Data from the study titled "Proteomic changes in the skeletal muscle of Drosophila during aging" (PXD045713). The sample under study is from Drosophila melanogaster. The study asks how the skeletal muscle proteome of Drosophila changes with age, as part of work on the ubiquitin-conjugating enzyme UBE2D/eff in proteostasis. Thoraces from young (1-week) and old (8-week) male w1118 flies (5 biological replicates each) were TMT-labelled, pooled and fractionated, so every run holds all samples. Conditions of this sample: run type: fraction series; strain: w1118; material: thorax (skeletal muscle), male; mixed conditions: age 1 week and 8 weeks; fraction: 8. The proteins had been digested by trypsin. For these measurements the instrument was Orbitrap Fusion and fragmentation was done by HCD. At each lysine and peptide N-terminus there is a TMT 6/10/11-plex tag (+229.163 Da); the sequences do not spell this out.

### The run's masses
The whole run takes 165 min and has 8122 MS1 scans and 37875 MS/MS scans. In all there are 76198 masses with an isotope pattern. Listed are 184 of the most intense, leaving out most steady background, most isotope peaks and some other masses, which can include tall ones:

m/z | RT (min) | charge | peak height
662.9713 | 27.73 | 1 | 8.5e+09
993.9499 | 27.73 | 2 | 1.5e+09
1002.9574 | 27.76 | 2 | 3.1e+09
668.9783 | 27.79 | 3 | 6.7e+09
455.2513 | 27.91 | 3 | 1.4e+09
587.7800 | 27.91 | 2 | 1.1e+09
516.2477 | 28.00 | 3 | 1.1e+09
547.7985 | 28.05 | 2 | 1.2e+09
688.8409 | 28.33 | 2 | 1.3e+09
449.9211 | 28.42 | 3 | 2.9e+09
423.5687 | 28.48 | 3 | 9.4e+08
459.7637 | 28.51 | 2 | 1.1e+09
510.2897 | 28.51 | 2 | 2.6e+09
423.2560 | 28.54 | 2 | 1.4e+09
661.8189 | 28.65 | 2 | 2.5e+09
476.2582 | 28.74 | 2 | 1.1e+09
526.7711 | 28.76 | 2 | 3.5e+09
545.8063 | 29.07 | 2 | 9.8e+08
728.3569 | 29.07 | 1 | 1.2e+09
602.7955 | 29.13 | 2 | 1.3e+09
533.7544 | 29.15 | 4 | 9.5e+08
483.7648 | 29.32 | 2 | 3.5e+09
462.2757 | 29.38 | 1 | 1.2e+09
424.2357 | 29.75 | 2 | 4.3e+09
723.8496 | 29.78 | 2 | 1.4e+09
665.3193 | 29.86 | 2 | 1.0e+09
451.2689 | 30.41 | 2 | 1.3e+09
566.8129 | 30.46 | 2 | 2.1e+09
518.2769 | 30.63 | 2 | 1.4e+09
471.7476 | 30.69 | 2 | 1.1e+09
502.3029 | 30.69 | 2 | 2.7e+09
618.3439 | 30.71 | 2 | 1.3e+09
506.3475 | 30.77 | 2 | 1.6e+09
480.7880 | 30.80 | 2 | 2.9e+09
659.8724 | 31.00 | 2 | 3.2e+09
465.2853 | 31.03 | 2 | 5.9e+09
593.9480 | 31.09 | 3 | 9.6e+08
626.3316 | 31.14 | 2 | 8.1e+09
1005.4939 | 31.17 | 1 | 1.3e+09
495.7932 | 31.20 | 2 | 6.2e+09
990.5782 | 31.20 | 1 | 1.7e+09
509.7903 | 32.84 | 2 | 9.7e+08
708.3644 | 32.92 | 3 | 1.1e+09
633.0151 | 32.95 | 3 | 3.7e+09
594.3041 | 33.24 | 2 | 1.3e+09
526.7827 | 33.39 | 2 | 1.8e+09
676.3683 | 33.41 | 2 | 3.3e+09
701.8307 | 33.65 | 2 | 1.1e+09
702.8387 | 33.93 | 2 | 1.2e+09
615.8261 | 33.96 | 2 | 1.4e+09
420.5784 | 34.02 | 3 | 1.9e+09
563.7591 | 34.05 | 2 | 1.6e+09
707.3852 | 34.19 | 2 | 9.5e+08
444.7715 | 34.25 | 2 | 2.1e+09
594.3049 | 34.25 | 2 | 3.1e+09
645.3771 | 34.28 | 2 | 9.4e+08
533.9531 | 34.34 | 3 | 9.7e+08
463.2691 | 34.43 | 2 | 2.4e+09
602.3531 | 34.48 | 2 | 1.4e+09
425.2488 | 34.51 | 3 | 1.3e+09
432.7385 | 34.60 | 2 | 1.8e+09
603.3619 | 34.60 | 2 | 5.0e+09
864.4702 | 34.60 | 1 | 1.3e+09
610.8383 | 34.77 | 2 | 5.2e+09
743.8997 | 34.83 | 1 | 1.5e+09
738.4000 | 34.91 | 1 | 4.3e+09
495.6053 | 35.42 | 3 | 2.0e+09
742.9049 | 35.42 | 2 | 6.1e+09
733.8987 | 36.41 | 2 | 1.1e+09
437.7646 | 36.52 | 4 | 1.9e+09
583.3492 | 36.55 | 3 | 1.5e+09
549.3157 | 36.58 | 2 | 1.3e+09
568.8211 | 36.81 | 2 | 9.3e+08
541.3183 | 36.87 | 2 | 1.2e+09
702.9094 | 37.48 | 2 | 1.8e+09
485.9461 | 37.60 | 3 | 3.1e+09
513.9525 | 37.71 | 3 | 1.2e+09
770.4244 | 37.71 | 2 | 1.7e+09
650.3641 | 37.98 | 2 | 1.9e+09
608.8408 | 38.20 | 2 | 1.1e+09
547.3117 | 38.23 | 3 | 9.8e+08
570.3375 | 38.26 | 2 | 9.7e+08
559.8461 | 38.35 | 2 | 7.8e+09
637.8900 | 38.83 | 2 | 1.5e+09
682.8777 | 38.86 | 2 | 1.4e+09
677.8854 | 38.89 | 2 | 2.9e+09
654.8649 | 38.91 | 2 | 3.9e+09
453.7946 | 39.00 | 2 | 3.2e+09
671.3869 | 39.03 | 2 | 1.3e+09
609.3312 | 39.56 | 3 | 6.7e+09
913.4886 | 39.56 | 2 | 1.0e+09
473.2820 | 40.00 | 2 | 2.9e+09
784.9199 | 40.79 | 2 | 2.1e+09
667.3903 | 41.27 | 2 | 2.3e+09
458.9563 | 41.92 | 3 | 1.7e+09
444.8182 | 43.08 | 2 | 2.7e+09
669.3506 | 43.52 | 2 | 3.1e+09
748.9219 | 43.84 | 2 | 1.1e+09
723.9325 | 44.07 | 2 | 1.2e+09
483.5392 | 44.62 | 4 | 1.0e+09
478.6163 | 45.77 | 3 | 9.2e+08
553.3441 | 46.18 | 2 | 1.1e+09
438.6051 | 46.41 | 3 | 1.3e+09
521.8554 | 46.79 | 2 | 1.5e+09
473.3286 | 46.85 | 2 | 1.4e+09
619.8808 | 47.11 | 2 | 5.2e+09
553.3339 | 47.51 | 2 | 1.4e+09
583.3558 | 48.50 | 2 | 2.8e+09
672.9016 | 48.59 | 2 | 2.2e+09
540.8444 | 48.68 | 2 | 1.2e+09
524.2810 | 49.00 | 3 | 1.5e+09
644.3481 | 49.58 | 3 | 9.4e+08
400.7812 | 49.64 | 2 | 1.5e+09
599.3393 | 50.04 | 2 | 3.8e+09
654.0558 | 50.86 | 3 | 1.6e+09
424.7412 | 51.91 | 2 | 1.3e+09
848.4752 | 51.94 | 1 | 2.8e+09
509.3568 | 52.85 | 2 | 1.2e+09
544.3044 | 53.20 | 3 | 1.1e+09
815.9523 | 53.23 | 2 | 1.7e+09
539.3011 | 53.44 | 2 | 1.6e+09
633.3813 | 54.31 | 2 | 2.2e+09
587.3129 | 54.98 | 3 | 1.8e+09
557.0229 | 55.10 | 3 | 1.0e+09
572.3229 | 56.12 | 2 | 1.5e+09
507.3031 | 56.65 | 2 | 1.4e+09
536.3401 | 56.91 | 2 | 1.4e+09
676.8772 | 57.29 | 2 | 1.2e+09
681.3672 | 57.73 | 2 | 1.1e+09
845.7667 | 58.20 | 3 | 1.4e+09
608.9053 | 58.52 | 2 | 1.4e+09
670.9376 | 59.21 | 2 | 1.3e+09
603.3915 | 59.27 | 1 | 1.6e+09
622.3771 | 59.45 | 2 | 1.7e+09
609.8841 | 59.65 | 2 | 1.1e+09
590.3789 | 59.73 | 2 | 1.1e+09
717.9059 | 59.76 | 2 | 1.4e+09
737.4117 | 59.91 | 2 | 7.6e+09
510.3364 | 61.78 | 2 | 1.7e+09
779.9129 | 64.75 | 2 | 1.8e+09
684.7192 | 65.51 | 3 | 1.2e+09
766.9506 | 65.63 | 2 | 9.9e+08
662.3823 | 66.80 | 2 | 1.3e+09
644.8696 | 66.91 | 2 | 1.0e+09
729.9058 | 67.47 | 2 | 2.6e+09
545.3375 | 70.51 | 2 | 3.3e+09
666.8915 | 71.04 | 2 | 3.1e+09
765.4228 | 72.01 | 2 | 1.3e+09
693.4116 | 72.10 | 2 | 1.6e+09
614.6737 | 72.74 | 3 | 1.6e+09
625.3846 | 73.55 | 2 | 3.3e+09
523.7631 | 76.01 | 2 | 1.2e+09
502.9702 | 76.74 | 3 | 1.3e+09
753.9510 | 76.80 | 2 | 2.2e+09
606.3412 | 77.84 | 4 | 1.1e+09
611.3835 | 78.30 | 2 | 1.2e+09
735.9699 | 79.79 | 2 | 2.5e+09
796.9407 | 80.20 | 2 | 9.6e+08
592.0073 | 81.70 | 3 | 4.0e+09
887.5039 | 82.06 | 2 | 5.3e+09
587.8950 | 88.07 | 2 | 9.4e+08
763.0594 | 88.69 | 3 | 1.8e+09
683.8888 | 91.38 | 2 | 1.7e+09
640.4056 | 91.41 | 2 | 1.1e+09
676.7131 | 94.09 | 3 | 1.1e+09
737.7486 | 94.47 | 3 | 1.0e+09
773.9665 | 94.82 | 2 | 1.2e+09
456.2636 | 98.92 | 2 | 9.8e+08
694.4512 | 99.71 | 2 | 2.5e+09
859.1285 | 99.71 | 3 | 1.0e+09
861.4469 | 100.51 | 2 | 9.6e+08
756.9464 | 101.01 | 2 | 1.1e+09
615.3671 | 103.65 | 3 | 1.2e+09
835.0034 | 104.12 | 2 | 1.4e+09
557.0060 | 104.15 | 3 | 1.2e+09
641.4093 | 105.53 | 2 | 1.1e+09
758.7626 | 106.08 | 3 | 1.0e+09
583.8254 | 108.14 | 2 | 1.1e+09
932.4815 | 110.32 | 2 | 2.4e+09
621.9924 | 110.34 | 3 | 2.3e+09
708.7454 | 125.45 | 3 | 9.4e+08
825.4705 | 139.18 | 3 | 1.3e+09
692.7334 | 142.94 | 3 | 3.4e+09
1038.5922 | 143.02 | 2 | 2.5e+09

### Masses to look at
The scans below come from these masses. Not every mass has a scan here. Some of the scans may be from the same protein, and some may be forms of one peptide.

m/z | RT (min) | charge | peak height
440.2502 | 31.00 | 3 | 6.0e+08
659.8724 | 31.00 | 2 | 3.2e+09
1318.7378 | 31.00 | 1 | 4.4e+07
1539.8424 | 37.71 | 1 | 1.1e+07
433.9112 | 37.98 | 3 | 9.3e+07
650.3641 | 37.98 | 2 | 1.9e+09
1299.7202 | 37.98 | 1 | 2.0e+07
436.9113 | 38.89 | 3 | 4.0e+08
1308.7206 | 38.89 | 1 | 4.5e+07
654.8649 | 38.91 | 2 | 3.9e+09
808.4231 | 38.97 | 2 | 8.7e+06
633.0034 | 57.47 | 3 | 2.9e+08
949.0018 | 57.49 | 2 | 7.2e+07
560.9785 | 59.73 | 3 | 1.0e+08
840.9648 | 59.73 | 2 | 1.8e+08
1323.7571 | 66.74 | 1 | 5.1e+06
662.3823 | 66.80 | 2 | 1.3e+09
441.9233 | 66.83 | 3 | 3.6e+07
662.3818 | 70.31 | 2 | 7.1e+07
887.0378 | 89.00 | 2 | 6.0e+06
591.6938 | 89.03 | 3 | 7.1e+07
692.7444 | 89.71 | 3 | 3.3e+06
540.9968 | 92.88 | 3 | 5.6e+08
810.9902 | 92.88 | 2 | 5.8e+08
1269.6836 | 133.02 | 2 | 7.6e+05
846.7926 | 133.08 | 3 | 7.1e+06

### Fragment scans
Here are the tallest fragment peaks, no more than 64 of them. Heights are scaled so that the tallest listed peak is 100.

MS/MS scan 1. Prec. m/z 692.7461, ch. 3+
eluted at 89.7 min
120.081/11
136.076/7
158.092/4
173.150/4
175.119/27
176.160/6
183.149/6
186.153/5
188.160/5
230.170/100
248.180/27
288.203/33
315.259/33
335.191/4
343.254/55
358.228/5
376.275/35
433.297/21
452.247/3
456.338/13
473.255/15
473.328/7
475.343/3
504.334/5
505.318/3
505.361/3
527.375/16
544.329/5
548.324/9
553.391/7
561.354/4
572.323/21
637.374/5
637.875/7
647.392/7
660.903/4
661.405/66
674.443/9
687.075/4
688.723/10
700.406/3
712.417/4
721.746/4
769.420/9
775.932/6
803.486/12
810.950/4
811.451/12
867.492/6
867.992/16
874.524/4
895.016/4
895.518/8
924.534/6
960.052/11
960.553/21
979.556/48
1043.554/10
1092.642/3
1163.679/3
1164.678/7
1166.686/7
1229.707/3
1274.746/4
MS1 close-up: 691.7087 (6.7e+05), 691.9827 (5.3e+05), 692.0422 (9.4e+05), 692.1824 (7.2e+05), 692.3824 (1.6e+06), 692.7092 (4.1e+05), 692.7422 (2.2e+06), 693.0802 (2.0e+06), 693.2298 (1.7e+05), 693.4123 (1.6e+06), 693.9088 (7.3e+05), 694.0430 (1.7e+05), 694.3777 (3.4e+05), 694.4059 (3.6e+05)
Ranked matches:
#1 IIAFEANGSLKGELR - 0.99
Explained peaks: imm. F = 120.081; y1-17 = 158.092; y1 = 175.119; whole tag = 230.170; y2 = 288.203; a1 = 315.259; b1 = 343.254; b2 = 456.338; b3 = 527.375; KGE internal = 544.329; y10^2 = 637.374; y10^2 M+1 = 637.875; b4 = 674.443; parent-17^3 = 687.075; b5 = 803.486; y13^2 = 810.950; y14^2 = 867.492; b6 = 874.524; b13^2 = 895.016

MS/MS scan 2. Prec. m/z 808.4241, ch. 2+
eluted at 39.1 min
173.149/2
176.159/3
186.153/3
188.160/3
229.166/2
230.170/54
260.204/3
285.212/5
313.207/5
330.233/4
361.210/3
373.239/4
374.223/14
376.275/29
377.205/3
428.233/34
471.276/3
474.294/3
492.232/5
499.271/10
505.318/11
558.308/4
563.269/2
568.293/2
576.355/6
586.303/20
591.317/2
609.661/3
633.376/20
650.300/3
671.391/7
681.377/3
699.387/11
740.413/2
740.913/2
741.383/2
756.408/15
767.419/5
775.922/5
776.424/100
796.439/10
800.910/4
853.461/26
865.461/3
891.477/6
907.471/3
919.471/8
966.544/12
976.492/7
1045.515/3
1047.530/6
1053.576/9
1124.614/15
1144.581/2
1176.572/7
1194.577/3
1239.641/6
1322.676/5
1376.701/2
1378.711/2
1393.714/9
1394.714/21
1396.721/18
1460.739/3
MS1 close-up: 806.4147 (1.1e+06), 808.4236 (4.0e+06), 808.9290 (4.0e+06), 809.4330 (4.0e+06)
Ranked matches:
#1 M(+15.99)DASLGYGAEK - 0.99
Explained peaks: whole tag = 230.170; y1 = 376.275; b1 = 377.205; b2-64 = 428.233; b2 = 492.232; b3-64 = 499.271; y2 = 505.318; b3 = 563.269; y3 = 576.355; b4-64 = 586.303; y4 = 633.376; b4 = 650.300; b5-64 = 699.387; b6-64 = 756.408; parent-64^2 = 776.424; y5 = 796.439; y6 = 853.461; b7-64 = 919.471; y7 = 966.544; b8-64 = 976.492; b9-64 = 1047.530; y8 = 1053.576; y9 = 1124.614; b10-64 = 1176.572; y10 = 1239.641

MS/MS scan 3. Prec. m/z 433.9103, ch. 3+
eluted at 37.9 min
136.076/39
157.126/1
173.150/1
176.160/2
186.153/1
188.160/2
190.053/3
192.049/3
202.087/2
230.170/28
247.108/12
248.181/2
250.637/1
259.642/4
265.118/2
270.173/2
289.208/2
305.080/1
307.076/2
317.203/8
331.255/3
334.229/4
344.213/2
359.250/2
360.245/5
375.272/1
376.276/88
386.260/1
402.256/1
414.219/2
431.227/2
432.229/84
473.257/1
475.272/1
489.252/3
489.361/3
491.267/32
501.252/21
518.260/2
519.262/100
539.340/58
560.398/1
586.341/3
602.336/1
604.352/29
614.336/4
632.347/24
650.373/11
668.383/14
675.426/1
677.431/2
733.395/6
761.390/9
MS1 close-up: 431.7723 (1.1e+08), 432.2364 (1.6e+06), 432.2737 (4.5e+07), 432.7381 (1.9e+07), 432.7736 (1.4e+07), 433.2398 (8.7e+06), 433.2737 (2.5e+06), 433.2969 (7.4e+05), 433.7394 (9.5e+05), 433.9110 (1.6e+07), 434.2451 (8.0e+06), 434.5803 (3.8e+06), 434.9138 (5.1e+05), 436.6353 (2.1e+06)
Ranked matches:
#1 SDSLEYK - 0.98
Explained peaks: imm. Y = 136.076; whole tag = 230.170; y2^2 = 270.173; a1 = 289.208; b1 = 317.203; y1-17 = 359.250; y1 = 376.276; b2-18 = 414.219; b2 = 432.229; a3 = 491.267; b3-18 = 501.252; b3 = 519.262; y2 = 539.340; a4 = 604.352; b4-18 = 614.336; b4 = 632.347; y3-18 = 650.373; y3 = 668.383; a5 = 733.395; b5 = 761.390

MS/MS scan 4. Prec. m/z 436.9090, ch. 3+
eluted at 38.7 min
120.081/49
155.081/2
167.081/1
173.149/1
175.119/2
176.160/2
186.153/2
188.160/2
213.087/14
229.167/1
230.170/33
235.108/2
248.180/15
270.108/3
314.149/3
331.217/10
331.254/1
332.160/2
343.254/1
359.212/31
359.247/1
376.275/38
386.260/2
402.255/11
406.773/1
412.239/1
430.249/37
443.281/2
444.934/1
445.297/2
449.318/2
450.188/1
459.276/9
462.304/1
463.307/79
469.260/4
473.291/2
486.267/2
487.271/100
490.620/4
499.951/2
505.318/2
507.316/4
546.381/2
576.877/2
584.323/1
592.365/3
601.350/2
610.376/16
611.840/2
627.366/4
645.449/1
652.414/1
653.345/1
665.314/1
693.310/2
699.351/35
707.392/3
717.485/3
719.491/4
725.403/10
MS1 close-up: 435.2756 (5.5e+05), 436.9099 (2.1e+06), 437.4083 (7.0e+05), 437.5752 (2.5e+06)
Ranked matches:
#1 EAGPDFSK - 0.90
Explained peaks: imm. F = 120.081; GP internal = 155.081; PD internal = 213.087; whole tag = 230.170; FS internal = 235.108; GPD internal = 270.108; a1 = 331.217; b1 = 359.212; y1-17 = 359.247; y1 = 376.275; a2 = 402.255; b2-18 = 412.239; b2 = 430.249; y2-18 = 445.297; a3 = 459.276; y2 = 463.307; b3-18 = 469.260; b3 = 487.271; b4 = 584.323; y3-18 = 592.365; y3 = 610.376; b5 = 699.351; y4-18 = 707.392; y4 = 725.403

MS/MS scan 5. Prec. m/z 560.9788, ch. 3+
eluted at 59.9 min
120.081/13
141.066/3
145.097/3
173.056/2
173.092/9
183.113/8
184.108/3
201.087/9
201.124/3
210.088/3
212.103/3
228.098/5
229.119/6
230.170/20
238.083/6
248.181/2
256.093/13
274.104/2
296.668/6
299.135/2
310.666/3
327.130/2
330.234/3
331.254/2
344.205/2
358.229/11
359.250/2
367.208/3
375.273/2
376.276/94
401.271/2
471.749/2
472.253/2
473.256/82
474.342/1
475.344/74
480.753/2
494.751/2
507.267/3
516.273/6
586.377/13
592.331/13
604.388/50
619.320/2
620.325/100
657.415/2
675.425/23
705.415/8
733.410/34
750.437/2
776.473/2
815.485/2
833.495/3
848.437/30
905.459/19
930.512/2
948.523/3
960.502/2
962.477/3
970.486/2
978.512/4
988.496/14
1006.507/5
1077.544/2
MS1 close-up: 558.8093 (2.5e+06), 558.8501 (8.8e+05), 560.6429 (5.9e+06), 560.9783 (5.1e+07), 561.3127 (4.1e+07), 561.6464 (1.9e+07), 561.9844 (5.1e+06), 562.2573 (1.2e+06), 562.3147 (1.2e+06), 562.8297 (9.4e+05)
Ranked matches:
#1 QDFIDGTAEVK - 0.99
Explained peaks: imm. F = 120.081; TA-28 internal = 145.097; DG internal = 173.056; TA internal = 173.092; AE internal = 201.087; ID-28 internal = 201.124; ID internal = 229.119; whole tag = 230.170; DGT-18 internal = 256.093; DGT internal = 274.104; a1 = 330.234; b1 = 358.229; y1-17 = 359.250; y1 = 376.276; b2 = 473.256; y2 = 475.344; y3-18 = 586.377; a3 = 592.331; y3 = 604.388; b3 = 620.325; y4-18 = 657.415; y4 = 675.425; a4 = 705.415; b4 = 733.410; y5 = 776.473; y6-18 = 815.485; y6 = 833.495; b5 = 848.437; b6 = 905.459; y7-18 = 930.512; y7 = 948.523; a7 = 978.512; b7-18 = 988.496; b7 = 1006.507; b8 = 1077.544

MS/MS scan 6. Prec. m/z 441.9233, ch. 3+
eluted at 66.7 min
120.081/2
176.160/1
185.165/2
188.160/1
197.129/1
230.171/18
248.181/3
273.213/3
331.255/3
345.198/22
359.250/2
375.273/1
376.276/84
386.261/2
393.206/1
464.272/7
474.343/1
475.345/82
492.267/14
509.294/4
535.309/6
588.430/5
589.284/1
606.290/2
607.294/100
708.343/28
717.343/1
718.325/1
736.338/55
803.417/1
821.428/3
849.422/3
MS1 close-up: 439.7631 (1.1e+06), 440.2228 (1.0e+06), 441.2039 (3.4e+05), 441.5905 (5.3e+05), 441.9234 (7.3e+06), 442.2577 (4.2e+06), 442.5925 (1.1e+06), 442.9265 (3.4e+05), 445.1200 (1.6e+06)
Ranked matches:
#1 DFDEIVK - 0.99
Explained peaks: imm. F = 120.081; whole tag = 230.171; b1 = 345.198; y1-17 = 359.250; y1 = 376.276; a2 = 464.272; y2 = 475.345; b2 = 492.267; y3 = 588.430; b3-18 = 589.284; b3 = 607.294; a4 = 708.343; b4-18 = 718.325; b4 = 736.338; a5 = 821.428; b5 = 849.422

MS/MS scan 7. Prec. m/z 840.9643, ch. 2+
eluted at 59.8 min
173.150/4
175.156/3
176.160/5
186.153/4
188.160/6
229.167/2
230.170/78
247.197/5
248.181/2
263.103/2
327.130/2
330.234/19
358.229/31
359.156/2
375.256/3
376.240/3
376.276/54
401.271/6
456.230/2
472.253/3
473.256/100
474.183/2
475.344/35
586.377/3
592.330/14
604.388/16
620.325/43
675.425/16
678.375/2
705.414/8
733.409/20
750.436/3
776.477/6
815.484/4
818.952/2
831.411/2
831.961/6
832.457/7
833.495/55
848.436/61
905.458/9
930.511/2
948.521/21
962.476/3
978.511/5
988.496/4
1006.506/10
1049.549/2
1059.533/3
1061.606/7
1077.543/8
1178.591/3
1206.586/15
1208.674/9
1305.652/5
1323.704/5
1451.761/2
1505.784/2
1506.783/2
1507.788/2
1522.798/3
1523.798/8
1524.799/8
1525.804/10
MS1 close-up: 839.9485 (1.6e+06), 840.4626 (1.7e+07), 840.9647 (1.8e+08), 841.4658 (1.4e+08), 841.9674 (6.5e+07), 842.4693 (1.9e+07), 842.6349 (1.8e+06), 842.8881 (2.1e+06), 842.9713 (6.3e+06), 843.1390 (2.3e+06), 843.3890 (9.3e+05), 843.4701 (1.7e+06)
The same neutral mass as scan 5, at another charge and at about the same time. Recurring here: that scan's b8, y1, y2, y3, y4, y5, y6 and y7.
Ranked matches:
#1 QDFIDGTAEVK - 0.99
Explained peaks: whole tag = 230.170; DF internal = 263.103; a1 = 330.234; b1 = 358.229; GTAE internal = 359.156; y1 = 376.276; b2-17 = 456.230; b2 = 473.256; y2 = 475.344; y3-18 = 586.377; a3 = 592.330; y3 = 604.388; b3 = 620.325; y4 = 675.425; a4 = 705.414; b4 = 733.409; y5 = 776.477; y6-18 = 815.484; b5-17 = 831.411; parent-18^2 = 831.961; parent-17^2 = 832.457; y6 = 833.495; b5 = 848.436; b6 = 905.458; y7-18 = 930.511; y7 = 948.521; a7 = 978.511; b7-18 = 988.496; b7 = 1006.506; a8 = 1049.549; b8-18 = 1059.533; y8 = 1061.606; b8 = 1077.543; a9 = 1178.591; b9 = 1206.586; y9 = 1208.674; b10 = 1305.652; y10 = 1323.704

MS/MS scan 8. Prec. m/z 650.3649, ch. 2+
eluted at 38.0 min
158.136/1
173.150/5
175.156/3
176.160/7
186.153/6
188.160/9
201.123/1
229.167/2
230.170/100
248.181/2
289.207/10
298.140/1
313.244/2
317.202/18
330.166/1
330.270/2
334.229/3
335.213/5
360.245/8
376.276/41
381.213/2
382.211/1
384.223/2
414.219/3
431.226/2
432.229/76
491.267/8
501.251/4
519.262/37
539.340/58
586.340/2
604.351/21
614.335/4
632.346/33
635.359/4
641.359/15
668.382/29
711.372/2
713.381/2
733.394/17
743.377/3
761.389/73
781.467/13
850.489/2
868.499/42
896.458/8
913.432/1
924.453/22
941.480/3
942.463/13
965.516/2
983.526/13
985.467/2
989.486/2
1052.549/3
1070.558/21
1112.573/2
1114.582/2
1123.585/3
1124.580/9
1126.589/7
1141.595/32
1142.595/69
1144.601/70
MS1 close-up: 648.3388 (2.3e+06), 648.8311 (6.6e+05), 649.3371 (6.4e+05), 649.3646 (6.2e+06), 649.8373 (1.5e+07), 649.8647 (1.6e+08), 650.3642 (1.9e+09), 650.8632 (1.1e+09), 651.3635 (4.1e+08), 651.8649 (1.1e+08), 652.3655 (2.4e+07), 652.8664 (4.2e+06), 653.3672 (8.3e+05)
The same neutral mass as scan 3, in a different charge state and at about the same time. Recurring here: scan 3's b1, b2, b3, b4, b5, y1, y2 and y3.
Ranked matches:
#1 SDSLEYK - 0.99
Explained peaks: SL internal = 201.123; whole tag = 230.170; a1 = 289.207; b1 = 317.202; SLE internal = 330.166; y1 = 376.276; b2-18 = 414.219; b2 = 432.229; a3 = 491.267; b3-18 = 501.251; b3 = 519.262; y2 = 539.340; a4 = 604.351; b4-18 = 614.335; b4 = 632.346; parent-18^2 = 641.359; y3 = 668.382; a5 = 733.394; b5-18 = 743.377; b5 = 761.389; y4 = 781.467; y5-18 = 850.489; y5 = 868.499; a6 = 896.458; b6 = 924.453; y6-18 = 965.516; y6 = 983.526

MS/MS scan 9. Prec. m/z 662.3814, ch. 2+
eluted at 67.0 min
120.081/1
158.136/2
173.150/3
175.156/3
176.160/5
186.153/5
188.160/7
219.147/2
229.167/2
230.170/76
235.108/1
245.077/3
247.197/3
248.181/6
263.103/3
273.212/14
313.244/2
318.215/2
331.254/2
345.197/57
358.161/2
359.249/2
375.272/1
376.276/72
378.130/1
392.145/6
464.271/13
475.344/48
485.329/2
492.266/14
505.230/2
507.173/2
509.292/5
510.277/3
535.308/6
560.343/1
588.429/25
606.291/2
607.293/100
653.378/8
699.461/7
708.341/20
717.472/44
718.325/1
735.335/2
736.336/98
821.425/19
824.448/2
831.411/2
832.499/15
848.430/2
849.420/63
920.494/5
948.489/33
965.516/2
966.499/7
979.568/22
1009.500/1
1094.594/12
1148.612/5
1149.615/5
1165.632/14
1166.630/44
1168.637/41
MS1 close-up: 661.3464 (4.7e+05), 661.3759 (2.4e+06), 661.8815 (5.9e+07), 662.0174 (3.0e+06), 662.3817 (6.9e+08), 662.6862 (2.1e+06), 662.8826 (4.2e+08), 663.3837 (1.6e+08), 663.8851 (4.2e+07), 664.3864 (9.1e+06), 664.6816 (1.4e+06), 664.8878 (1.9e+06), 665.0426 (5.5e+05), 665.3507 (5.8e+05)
The same neutral mass as scan 6, in a different charge state and at about the same time. Recurring here: that scan's b1, b2, b3, b4, b5, y1, y2 and y3.
Ranked matches:
#1 DFDEIVK - 0.99
Explained peaks: imm. F = 120.081; whole tag = 230.170; FD-28 internal = 235.108; DE internal = 245.077; FD internal = 263.103; b1 = 345.197; DEI internal = 358.161; y1-17 = 359.249; y1 = 376.276; FDE internal = 392.145; a2 = 464.271; y2 = 475.344; b2 = 492.266; FDEI internal = 505.230; y3 = 588.429; b3 = 607.293; parent-18^2 = 653.378; y4-18 = 699.461; a4 = 708.341; y4 = 717.472; b4-18 = 718.325; b4 = 736.336; a5 = 821.425; b5-18 = 831.411; y5 = 832.499; b5 = 849.420; a6 = 920.494; b6 = 948.489; y6 = 979.568

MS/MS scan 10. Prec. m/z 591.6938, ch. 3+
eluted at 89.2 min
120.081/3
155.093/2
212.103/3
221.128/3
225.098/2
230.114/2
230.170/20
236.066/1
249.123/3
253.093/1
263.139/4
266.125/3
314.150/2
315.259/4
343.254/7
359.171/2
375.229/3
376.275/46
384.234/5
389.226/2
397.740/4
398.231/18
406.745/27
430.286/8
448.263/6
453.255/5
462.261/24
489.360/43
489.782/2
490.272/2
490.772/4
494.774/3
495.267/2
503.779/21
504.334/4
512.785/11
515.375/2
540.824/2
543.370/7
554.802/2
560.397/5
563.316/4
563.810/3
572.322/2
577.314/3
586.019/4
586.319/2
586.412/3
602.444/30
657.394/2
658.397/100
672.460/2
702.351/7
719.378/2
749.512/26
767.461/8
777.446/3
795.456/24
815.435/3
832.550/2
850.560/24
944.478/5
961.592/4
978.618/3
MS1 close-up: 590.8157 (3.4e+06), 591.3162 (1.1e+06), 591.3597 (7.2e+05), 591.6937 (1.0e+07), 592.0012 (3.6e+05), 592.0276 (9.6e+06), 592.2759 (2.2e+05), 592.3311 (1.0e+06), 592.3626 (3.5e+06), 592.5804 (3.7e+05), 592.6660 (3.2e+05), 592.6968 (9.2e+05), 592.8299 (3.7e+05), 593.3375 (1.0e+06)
Ranked matches:
#1 ISLDHQTFLIK - 0.99
Explained peaks: imm. F = 120.081; QT-18 internal = 212.103; TF-28 internal = 221.128; DH-28 internal = 225.098; QT internal = 230.114; whole tag = 230.170; TF internal = 249.123; DH internal = 253.093; HQ internal = 266.125; a1 = 315.259; b1 = 343.254; y1 = 376.275; b5-18^2 = 389.226; b5^2 = 398.231; b2 = 430.286; b6-18^2 = 453.255; b6^2 = 462.261; y2 = 489.360; b7-18^2 = 503.779; b7^2 = 512.785; a3 = 515.375; b3 = 543.370; b8-18^2 = 577.314; parent-17^3 = 586.019; b8^2 = 586.319; y3 = 602.444; b4 = 658.397; y4 = 749.512; a5 = 767.461; b5-18 = 777.446; b5 = 795.456; y5-18 = 832.550; y5 = 850.560; y6-17 = 961.592; y6 = 978.618

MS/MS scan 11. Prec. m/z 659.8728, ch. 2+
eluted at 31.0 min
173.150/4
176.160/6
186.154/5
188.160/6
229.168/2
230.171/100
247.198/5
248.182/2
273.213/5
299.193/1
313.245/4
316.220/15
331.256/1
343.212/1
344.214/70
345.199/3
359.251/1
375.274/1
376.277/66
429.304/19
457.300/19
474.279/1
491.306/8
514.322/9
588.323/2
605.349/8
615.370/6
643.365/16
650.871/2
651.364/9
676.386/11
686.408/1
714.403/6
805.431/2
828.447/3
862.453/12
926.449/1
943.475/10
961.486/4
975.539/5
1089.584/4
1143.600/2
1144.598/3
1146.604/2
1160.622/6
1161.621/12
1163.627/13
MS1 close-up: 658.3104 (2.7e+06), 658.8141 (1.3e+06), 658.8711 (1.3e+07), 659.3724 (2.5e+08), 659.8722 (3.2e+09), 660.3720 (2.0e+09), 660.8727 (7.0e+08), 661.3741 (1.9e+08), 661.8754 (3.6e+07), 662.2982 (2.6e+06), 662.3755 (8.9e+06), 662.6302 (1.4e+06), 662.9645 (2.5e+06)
Ranked matches:
#1 NIGEANDK - 0.99
Explained peaks: whole tag = 230.171; a1 = 316.220; b1 = 344.214; y1-17 = 359.251; y1 = 376.277; a2 = 429.304; b2 = 457.300; y2-17 = 474.279; y2 = 491.306; b3 = 514.322; y3-17 = 588.323; y3 = 605.349; a4 = 615.370; b4 = 643.365; parent-18^2 = 650.871; parent-17^2 = 651.364; y4 = 676.386; a5 = 686.408; b5 = 714.403; y5 = 805.431; b6 = 828.447; y6 = 862.453; b7-17 = 926.449; b7 = 943.475; y7 = 975.539

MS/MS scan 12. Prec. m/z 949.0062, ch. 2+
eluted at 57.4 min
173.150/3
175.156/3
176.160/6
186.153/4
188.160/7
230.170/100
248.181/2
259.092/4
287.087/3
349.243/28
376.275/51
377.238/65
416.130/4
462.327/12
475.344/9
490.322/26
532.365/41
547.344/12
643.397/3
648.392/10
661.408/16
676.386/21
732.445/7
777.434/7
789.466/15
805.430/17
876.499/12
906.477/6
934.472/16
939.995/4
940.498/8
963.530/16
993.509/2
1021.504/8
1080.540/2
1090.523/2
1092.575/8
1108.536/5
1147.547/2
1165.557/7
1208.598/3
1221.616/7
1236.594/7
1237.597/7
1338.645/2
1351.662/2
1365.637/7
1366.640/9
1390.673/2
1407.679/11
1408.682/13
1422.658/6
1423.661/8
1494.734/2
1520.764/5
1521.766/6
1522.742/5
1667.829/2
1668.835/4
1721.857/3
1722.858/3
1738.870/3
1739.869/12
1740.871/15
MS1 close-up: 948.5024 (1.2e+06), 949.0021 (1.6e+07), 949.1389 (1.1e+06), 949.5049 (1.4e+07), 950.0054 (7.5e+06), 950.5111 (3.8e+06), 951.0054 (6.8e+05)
Ranked matches:
#1 FIGEEESSGAEGVK - 0.99
Explained peaks: whole tag = 230.170; EE internal = 259.092; a1 = 349.243; y1 = 376.275; b1 = 377.238; a2 = 462.327; y2 = 475.344; b2 = 490.322; y3 = 532.365; b3 = 547.344; y4-18 = 643.397; a4 = 648.392; y4 = 661.408; b4 = 676.386; y5 = 732.445; a5 = 777.434; y6 = 789.466; b5 = 805.430; y7 = 876.499; a6 = 906.477; b6 = 934.472; parent-18^2 = 939.995; parent-18^2 M+1 = 940.498; y8 = 963.530; a7 = 993.509; b7 = 1021.504; a8 = 1080.540; b8-18 = 1090.523; y9 = 1092.575; b8 = 1108.536; b9-18 = 1147.547; b9 = 1165.557; a10 = 1208.598; y10 = 1221.616; b10 = 1236.594; b10 M+1 = 1237.597; b11 = 1365.637; b11 M+1 = 1366.640; y12 = 1407.679; y12 M+1 = 1408.682; b12 = 1422.658; b12 M+1 = 1423.661; y13 = 1520.764; y13 M+1 = 1521.766

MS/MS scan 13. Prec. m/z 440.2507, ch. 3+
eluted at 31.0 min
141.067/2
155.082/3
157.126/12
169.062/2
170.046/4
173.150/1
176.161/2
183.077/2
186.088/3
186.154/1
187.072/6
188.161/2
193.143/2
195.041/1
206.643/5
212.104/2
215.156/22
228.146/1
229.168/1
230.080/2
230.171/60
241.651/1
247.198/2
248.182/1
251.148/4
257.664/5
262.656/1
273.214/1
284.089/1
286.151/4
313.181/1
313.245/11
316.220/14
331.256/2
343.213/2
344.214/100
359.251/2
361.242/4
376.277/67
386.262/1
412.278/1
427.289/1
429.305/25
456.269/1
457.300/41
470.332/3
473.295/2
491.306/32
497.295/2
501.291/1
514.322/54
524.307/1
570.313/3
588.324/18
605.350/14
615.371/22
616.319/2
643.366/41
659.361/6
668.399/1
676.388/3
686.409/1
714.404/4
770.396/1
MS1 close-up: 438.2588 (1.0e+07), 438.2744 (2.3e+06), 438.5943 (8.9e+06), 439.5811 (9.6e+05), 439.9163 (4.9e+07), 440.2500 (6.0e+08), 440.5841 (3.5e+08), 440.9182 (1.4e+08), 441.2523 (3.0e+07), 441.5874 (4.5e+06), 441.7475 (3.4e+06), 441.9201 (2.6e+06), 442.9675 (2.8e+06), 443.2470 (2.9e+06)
The same neutral mass as scan 11, in a different charge state and at about the same time. The peaks in common include that scan's b2, b3, b4, b5, y1, y2, y3 and y4.
Ranked matches:
#1 NIGEANDK - 0.99
Explained peaks: GE-18 internal = 169.062; AN internal = 186.088; GE internal = 187.072; ND internal = 230.080; whole tag = 230.171; a1 = 316.220; b1 = 344.214; y1-17 = 359.251; y1 = 376.277; a2 = 429.305; b2 = 457.300; y2-18 = 473.295; y2 = 491.306; b3-17 = 497.295; b3 = 514.322; y3-17 = 588.324; y3 = 605.350; a4 = 615.371; b4 = 643.366; y4-17 = 659.361; y4 = 676.388; a5 = 686.409; b5 = 714.404

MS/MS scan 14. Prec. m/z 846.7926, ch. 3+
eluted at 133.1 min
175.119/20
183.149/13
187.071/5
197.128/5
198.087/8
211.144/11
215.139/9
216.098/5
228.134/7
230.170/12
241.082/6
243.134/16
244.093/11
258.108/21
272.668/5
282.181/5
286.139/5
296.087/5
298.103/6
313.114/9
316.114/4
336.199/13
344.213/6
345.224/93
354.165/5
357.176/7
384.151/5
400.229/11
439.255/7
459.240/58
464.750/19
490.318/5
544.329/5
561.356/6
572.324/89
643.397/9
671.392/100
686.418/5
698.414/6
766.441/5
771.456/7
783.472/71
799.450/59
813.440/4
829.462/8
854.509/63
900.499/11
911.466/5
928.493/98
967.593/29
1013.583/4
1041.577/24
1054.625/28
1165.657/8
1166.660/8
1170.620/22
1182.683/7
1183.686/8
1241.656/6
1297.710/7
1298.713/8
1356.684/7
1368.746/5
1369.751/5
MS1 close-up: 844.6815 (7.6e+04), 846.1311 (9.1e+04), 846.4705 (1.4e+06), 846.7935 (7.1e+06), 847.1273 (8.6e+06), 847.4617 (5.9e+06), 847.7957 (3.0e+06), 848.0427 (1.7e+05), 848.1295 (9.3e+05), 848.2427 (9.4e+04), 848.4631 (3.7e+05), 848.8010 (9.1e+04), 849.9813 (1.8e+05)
Ranked matches:
#1 NDIVQELEADQSIAPIIDGIR - 0.99
Explained peaks: y1 = 175.119; PI-28 internal = 183.149; AD internal = 187.071; QS-18 internal = 198.087; PI internal = 211.144; EL-28 internal = 215.139; QS internal = 216.098; VQ internal = 228.134; whole tag = 230.170; EL internal = 243.134; DQ internal = 244.093; QE internal = 258.108; IAP internal = 282.181; IDG internal = 286.139; EAD-18 internal = 298.103; EAD internal = 316.114; b1 = 344.213; y3 = 345.224; VQE internal = 357.176; PIID internal = 439.255; b2 = 459.240; a3 = 544.329; b3 = 572.324; a4 = 643.397; b4 = 671.392; y6 = 686.418; y7-17 = 766.441; a5 = 771.456; y7 = 783.472; b5 = 799.450; y8 = 854.509; a6 = 900.499; b6-17 = 911.466; b6 = 928.493; y9 = 967.593; a7 = 1013.583; b7 = 1041.577; y10 = 1054.625; y11-17 = 1165.657; y11-17 M+1 = 1166.660; b8 = 1170.620; y11 = 1182.683; y11 M+1 = 1183.686; b9 = 1241.656; y12 = 1297.710; y12 M+1 = 1298.713; b10 = 1356.684; y13 = 1368.746; y13 M+1 = 1369.751

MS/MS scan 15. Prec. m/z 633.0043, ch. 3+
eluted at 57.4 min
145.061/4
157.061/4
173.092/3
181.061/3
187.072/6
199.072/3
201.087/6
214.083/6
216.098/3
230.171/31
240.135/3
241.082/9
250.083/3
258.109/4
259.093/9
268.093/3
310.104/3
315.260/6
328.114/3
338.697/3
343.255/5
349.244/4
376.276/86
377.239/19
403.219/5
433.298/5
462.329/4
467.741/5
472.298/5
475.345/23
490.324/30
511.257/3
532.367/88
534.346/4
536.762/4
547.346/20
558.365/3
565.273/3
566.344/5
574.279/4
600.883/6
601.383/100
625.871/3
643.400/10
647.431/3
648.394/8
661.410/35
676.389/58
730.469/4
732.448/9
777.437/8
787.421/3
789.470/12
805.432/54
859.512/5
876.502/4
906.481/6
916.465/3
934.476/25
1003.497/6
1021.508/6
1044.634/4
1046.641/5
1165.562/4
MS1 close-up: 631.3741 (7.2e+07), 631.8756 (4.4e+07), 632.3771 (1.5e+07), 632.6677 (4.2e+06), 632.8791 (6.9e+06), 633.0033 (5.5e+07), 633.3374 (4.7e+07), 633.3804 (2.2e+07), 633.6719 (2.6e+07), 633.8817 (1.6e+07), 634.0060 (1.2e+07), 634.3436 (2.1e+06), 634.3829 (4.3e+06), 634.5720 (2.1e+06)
The same neutral mass as scan 12, in a different charge state and at about the same time. Shared peaks include scan 12's b9, y1, y2, y3, y4, y5, y6 and y7.
Ranked matches:
#1 FIGEEESSGAEGVK - 0.99
Explained peaks: SG internal = 145.061; AE-28 internal = 173.092; GE internal = 187.072; AE internal = 201.087; SGA internal = 216.098; whole tag = 230.171; EE-18 internal = 241.082; GAE internal = 258.109; EE internal = 259.093; a1 = 349.244; y1 = 376.276; b1 = 377.239; a2 = 462.329; y2 = 475.345; b2 = 490.324; y3 = 532.367; b3 = 547.346; y4-18 = 643.400; a4 = 648.394; y4 = 661.410; b4 = 676.389; y5 = 732.448; a5 = 777.437; b5-18 = 787.421; y6 = 789.470; b5 = 805.432; y7 = 876.502; a6 = 906.481; b6-18 = 916.465; b6 = 934.476; b7-18 = 1003.497; b7 = 1021.508; b9 = 1165.562

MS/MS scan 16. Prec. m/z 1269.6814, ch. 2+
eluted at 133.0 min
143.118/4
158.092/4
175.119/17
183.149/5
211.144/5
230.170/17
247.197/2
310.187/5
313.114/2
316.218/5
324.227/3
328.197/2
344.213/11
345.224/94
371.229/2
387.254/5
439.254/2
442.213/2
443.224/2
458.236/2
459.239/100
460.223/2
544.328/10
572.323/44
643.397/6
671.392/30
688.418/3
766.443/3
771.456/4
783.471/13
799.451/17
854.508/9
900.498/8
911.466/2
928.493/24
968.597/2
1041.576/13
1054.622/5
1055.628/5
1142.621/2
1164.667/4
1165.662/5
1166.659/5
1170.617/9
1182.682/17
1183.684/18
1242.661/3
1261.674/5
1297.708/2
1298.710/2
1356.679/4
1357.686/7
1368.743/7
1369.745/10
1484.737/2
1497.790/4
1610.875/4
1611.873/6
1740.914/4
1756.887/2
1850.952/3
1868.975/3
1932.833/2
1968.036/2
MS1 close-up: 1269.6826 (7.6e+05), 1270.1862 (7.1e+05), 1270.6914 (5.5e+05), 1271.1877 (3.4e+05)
Same neutral mass as scan 14, in a different charge state and at about the same time. Shared peaks include scan 14's y1, y3, y7, y8, y10, y11, y12 and y13.
Ranked matches:
#1 NDIVQELEADQSIAPIIDGIR - 0.99
Explained peaks: y1-17 = 158.092; y1 = 175.119; PI-28 internal = 183.149; PI internal = 211.144; whole tag = 230.170; a1 = 316.218; PII internal = 324.227; y3-17 = 328.197; b1 = 344.213; y3 = 345.224; PIID internal = 439.254; b2-17 = 442.213; y4-17 = 443.224; b2 = 459.239; a3 = 544.328; b3 = 572.323; a4 = 643.397; b4 = 671.392; y7-17 = 766.443; a5 = 771.456; y7 = 783.471; b5 = 799.451; y8 = 854.508; a6 = 900.498; b6-17 = 911.466; b6 = 928.493; b7 = 1041.576; y10 = 1054.622; y10 M+1 = 1055.628; a8 = 1142.621; y11-18 = 1164.667; y11-17 = 1165.662; y11-17 M+1 = 1166.659; b8 = 1170.617; y11 = 1182.682; y11 M+1 = 1183.684; y12 = 1297.708; y12 M+1 = 1298.710; b10 = 1356.679; y13 = 1368.743; y13 M+1 = 1369.745; b11 = 1484.737; y14 = 1497.790; y15 = 1610.875; y15 M+1 = 1611.873; y17-17 = 1850.952

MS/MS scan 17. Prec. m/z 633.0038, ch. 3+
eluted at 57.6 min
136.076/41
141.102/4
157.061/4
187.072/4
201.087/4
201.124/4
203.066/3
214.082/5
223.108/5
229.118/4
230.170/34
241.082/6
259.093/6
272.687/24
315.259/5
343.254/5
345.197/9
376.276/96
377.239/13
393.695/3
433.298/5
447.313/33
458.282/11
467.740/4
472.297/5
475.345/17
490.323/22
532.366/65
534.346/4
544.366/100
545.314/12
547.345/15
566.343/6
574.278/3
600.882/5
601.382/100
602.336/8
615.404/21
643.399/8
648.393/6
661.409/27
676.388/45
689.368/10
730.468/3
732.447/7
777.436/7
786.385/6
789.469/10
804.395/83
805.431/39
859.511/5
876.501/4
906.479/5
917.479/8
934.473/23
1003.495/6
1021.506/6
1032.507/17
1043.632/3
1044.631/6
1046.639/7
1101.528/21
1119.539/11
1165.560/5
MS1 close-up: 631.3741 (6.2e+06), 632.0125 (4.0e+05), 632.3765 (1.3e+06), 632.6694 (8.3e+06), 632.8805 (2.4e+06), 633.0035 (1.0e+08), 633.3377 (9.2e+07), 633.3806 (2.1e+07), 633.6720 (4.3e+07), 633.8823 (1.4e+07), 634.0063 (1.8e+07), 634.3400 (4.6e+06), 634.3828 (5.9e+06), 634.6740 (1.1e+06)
Same precursor as scan 15 and at about the same time. Shared peaks include scan 15's b9, y1, y2, y3, y4, y5, y6 and y7.
Ranked matches:
#1 FIGEEESSGAEGVK - 0.99
Explained peaks: whole tag = 230.170; y1 = 376.276; b1 = 377.239; y2 = 475.345; b2 = 490.323; y3 = 532.366; b3 = 547.345; y4-18 = 643.399; a4 = 648.393; y4 = 661.409; b4 = 676.388; y5 = 732.447; a5 = 777.436; y6 = 789.469; b5 = 805.431; y7 = 876.501; a6 = 906.479; b6 = 934.473; b7-18 = 1003.495; b7 = 1021.506; b9 = 1165.560

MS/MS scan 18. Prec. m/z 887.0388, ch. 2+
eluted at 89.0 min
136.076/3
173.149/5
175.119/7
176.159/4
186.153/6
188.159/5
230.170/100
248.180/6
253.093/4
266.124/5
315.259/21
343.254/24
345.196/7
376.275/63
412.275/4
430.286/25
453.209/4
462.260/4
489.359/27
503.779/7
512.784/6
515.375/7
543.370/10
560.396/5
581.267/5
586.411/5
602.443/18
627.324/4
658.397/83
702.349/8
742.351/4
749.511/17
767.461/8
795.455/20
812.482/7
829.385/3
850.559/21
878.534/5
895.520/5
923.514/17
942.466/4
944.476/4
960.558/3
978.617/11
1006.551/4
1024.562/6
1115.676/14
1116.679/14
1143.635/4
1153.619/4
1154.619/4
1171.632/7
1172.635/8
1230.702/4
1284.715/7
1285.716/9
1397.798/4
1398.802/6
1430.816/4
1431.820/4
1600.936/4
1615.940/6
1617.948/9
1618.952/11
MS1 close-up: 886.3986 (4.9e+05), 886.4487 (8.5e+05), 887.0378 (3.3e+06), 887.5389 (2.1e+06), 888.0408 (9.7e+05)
Same neutral mass as scan 10, in a different charge state and at about the same time. The peaks in common include that scan's b6^2, b7^2, y1, y2, y3, y4, y5 and y6.
Ranked matches:
#1 ISLDHQTFLIK - 0.99
Explained peaks: whole tag = 230.170; DH internal = 253.093; HQ internal = 266.124; a1 = 315.259; b1 = 343.254; y1 = 376.275; b2-18 = 412.275; b2 = 430.286; SLDH internal = 453.209; b6^2 = 462.260; y2 = 489.359; b7-18^2 = 503.779; b7^2 = 512.784; a3 = 515.375; b3 = 543.370; y3 = 602.443; b4 = 658.397; y4 = 749.511; a5 = 767.461; b5 = 795.455; y5 = 850.559; a6 = 895.520; b6 = 923.514; y6 = 978.617; b7-18 = 1006.551; b7 = 1024.562; y7 = 1115.676; y7 M+1 = 1116.679; a8 = 1143.635; b8-18 = 1153.619; b8-18 M+1 = 1154.619; b8 = 1171.632; b8 M+1 = 1172.635; y8 = 1230.702; b9 = 1284.715; b9 M+1 = 1285.716; b10 = 1397.798; b10 M+1 = 1398.802; y10 = 1430.816; y10 M+1 = 1431.820

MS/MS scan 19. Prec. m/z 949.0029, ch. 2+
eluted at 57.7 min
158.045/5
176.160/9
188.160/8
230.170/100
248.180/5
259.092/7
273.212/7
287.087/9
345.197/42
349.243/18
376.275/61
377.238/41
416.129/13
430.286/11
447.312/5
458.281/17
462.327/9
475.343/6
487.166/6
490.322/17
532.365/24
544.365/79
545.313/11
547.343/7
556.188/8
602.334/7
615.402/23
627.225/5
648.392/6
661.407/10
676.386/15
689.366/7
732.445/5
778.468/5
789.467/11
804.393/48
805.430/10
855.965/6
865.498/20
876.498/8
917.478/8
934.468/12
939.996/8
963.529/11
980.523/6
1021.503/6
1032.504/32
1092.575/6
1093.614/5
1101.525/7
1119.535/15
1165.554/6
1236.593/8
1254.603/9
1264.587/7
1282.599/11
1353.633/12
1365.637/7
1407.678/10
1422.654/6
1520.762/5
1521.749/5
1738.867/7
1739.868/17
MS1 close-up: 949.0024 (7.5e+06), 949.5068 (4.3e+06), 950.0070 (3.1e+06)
The same neutral mass as scan 15, at another charge and at about the same time. Shared peaks include scan 15's b9, y1, y2, y3, y4, y5, y6 and y7.
Ranked matches:
#1 FIGEEESSGAEGVK - 0.99
Explained peaks: whole tag = 230.170; a1 = 349.243; y1 = 376.275; b1 = 377.238; a2 = 462.327; y2 = 475.343; b2 = 490.322; y3 = 532.365; b3 = 547.343; a4 = 648.392; y4 = 661.407; b4 = 676.386; y5 = 732.445; y6 = 789.467; b5 = 805.430; y7 = 876.498; b6 = 934.468; parent-18^2 = 939.996; y8 = 963.529; b7 = 1021.503; y9 = 1092.575; b9 = 1165.554; b10 = 1236.593; b11 = 1365.637; y12 = 1407.678; b12 = 1422.654; y13 = 1520.762

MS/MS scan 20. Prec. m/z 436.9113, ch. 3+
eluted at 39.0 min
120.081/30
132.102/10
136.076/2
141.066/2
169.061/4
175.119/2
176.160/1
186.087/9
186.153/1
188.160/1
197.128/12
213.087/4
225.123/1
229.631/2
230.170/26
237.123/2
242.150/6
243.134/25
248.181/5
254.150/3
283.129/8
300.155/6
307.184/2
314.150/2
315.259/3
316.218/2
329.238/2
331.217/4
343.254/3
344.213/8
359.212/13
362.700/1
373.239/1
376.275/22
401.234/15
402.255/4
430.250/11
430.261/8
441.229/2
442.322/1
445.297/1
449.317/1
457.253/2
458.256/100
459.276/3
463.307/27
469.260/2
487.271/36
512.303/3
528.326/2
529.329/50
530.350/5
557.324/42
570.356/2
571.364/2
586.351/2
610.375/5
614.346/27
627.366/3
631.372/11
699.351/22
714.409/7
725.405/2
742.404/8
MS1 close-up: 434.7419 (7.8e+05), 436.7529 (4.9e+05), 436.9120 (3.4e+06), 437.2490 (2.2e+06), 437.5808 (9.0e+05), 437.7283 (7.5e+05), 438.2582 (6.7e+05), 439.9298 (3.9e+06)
The same precursor as scan 4 and at about the same time. Recurring here: that scan's b1, b2, b3, b5, y1, y2, y3 and y4.
Ranked matches:
#1 EAGPDFSK - 0.99
Explained peaks: imm. F = 120.081; whole tag = 230.170; a1 = 331.217; b1 = 359.212; y1 = 376.275; a2 = 402.255; b2 = 430.250; y2-18 = 445.297; a3 = 459.276; y2 = 463.307; b3-18 = 469.260; b3 = 487.271; y3 = 610.375; b5 = 699.351; y4 = 725.405

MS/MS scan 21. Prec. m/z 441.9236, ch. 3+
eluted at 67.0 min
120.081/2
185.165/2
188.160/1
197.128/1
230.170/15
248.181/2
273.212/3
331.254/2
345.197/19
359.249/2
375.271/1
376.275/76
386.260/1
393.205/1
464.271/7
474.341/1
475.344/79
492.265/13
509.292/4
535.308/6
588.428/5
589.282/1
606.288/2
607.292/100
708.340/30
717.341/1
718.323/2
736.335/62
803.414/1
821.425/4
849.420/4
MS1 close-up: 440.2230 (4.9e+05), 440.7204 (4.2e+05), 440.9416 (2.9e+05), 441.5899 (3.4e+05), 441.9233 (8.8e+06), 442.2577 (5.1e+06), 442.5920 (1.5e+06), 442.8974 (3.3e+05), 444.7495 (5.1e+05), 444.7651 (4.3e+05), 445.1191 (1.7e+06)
Same neutral mass as scan 9, at another charge and at about the same time. Shared peaks include that scan's b1, b2, b3, b4, b5, y1, y2 and y3.
Ranked matches:
#1 DFDEIVK - 0.99
Explained peaks: imm. F = 120.081; whole tag = 230.170; b1 = 345.197; y1-17 = 359.249; y1 = 376.275; a2 = 464.271; y2 = 475.344; b2 = 492.265; y3 = 588.428; b3-18 = 589.282; b3 = 607.292; a4 = 708.340; b4-18 = 718.323; b4 = 736.335; a5 = 821.425; b5 = 849.420

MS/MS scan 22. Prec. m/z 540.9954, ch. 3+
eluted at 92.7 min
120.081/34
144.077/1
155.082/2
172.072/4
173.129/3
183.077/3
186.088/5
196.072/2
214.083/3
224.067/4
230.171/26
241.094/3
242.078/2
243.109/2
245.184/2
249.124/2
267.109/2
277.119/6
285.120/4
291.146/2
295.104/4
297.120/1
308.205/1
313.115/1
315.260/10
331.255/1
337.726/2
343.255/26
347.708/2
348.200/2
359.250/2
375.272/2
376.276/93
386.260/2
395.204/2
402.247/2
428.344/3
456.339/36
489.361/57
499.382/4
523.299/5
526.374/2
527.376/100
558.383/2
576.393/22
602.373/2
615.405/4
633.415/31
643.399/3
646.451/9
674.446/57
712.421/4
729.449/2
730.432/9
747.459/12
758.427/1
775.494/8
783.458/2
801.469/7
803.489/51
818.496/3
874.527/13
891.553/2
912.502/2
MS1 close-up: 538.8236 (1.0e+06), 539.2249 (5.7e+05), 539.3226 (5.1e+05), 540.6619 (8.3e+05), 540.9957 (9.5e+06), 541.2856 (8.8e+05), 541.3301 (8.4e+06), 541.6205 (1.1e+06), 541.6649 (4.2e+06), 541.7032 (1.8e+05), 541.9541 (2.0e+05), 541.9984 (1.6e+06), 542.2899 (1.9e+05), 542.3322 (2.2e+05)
Relative to scan 1, this peptide measures about 455.25 Da lighter. Recurring here: that scan's b1, b2, b3, b4, b5 and b6.
Ranked matches:
#1 IIAFEANGSLK - 0.99
Explained peaks: imm. F = 120.081; NG-28 internal = 144.077; NG internal = 172.072; AN internal = 186.088; whole tag = 230.171; ANG internal = 243.109; y2^2 = 245.184; FE-28 internal = 249.124; FE internal = 277.119; y4-18^2 = 308.205; a1 = 315.260; b1 = 343.255; y1-17 = 359.250; y1 = 376.276; a2 = 428.344; b2 = 456.339; y2 = 489.361; a3 = 499.382; b3 = 527.376; y3-18 = 558.383; y3 = 576.393; y4-18 = 615.405; y4 = 633.415; a4 = 646.451; b4 = 674.446; y5-18 = 729.449; y5-17 = 730.432; y5 = 747.459; a5 = 775.494; y6-17 = 801.469; b5 = 803.489; y6 = 818.496; b6 = 874.527

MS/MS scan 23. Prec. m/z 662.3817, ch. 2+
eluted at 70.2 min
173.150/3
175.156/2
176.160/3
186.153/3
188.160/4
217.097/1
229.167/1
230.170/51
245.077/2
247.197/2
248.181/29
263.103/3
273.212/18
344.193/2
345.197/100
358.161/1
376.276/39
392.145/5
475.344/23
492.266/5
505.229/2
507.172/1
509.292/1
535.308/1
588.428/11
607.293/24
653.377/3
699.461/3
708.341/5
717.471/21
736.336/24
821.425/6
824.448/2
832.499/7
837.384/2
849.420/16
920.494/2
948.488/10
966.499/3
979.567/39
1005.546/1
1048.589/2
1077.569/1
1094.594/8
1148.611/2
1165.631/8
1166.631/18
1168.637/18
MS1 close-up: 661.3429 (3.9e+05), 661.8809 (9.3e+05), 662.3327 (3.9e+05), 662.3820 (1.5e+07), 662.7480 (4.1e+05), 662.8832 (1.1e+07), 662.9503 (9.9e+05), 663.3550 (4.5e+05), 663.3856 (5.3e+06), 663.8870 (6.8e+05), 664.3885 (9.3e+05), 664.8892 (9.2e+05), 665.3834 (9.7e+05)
Same neutral mass as scan 21, in a different charge state, but 3 min later. The peaks in common include scan 21's b1, b2, b3, b4, b5, y1, y2 and y3.
Ranked matches:
#1 DFDEIVK - 0.99
Explained peaks: whole tag = 230.170; DE internal = 245.077; FD internal = 263.103; b1 = 345.197; DEI internal = 358.161; y1 = 376.276; FDE internal = 392.145; y2 = 475.344; b2 = 492.266; FDEI internal = 505.229; y3 = 588.428; b3 = 607.293; parent-18^2 = 653.377; y4-18 = 699.461; a4 = 708.341; y4 = 717.471; b4 = 736.336; a5 = 821.425; y5 = 832.499; b5 = 849.420; a6 = 920.494; b6 = 948.488; y6 = 979.567

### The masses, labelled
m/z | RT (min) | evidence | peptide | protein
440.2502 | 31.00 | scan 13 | NIGEANDK | apolpp
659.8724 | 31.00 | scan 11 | NIGEANDK | apolpp
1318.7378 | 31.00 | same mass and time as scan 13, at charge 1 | NIGEANDK | apolpp
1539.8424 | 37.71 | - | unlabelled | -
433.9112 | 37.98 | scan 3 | SDSLEYK | apolpp
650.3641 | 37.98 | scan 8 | SDSLEYK | apolpp
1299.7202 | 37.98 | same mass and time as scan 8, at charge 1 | SDSLEYK | apolpp
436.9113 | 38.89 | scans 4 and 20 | EAGPDFSK | apolpp
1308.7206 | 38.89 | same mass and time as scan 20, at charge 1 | EAGPDFSK | apolpp
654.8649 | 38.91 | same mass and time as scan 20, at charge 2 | EAGPDFSK | apolpp
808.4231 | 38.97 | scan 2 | M(+15.99)DASLGYGAEK | apolpp
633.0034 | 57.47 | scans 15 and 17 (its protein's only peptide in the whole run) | FIGEEESSGAEGVK | Inositol-1-monophosphatase (Q7KTW5) (rests on one peptide)
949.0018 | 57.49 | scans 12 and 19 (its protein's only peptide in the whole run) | FIGEEESSGAEGVK | Inositol-1-monophosphatase (Q7KTW5) (rests on one peptide)
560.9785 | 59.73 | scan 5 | QDFIDGTAEVK | apolpp
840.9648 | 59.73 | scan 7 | QDFIDGTAEVK | apolpp
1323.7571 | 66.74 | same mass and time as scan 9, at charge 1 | DFDEIVK | apolpp
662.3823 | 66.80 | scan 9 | DFDEIVK | apolpp
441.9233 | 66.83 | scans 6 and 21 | DFDEIVK | apolpp
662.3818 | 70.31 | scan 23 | DFDEIVK | apolpp
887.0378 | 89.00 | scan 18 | ISLDHQTFLIK | apolpp
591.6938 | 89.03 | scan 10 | ISLDHQTFLIK | apolpp
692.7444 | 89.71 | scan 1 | IIAFEANGSLKGELR | apolpp
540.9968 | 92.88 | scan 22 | IIAFEANGSLK | apolpp
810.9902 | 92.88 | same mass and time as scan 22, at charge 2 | IIAFEANGSLK | apolpp
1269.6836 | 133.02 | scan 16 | NDIVQELEADQSIAPIIDGIR | apolpp
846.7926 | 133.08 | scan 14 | NDIVQELEADQSIAPIIDGIR | apolpp

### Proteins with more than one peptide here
- Scans 1, 2, 3, 4, 5, 6, 7, 8, 9, 10, 11, 13, 14, 16, 18, 20, 21, 22 and 23: 10 peptides of Apolipophorins (apolpp, Q9V496). These scans cover residues 683-689, 1160-1170, 1500-1522, 1803-1813, 2370-2380, 2462-2469, 2479-2499 and 3196-3202 of its 3351 residues.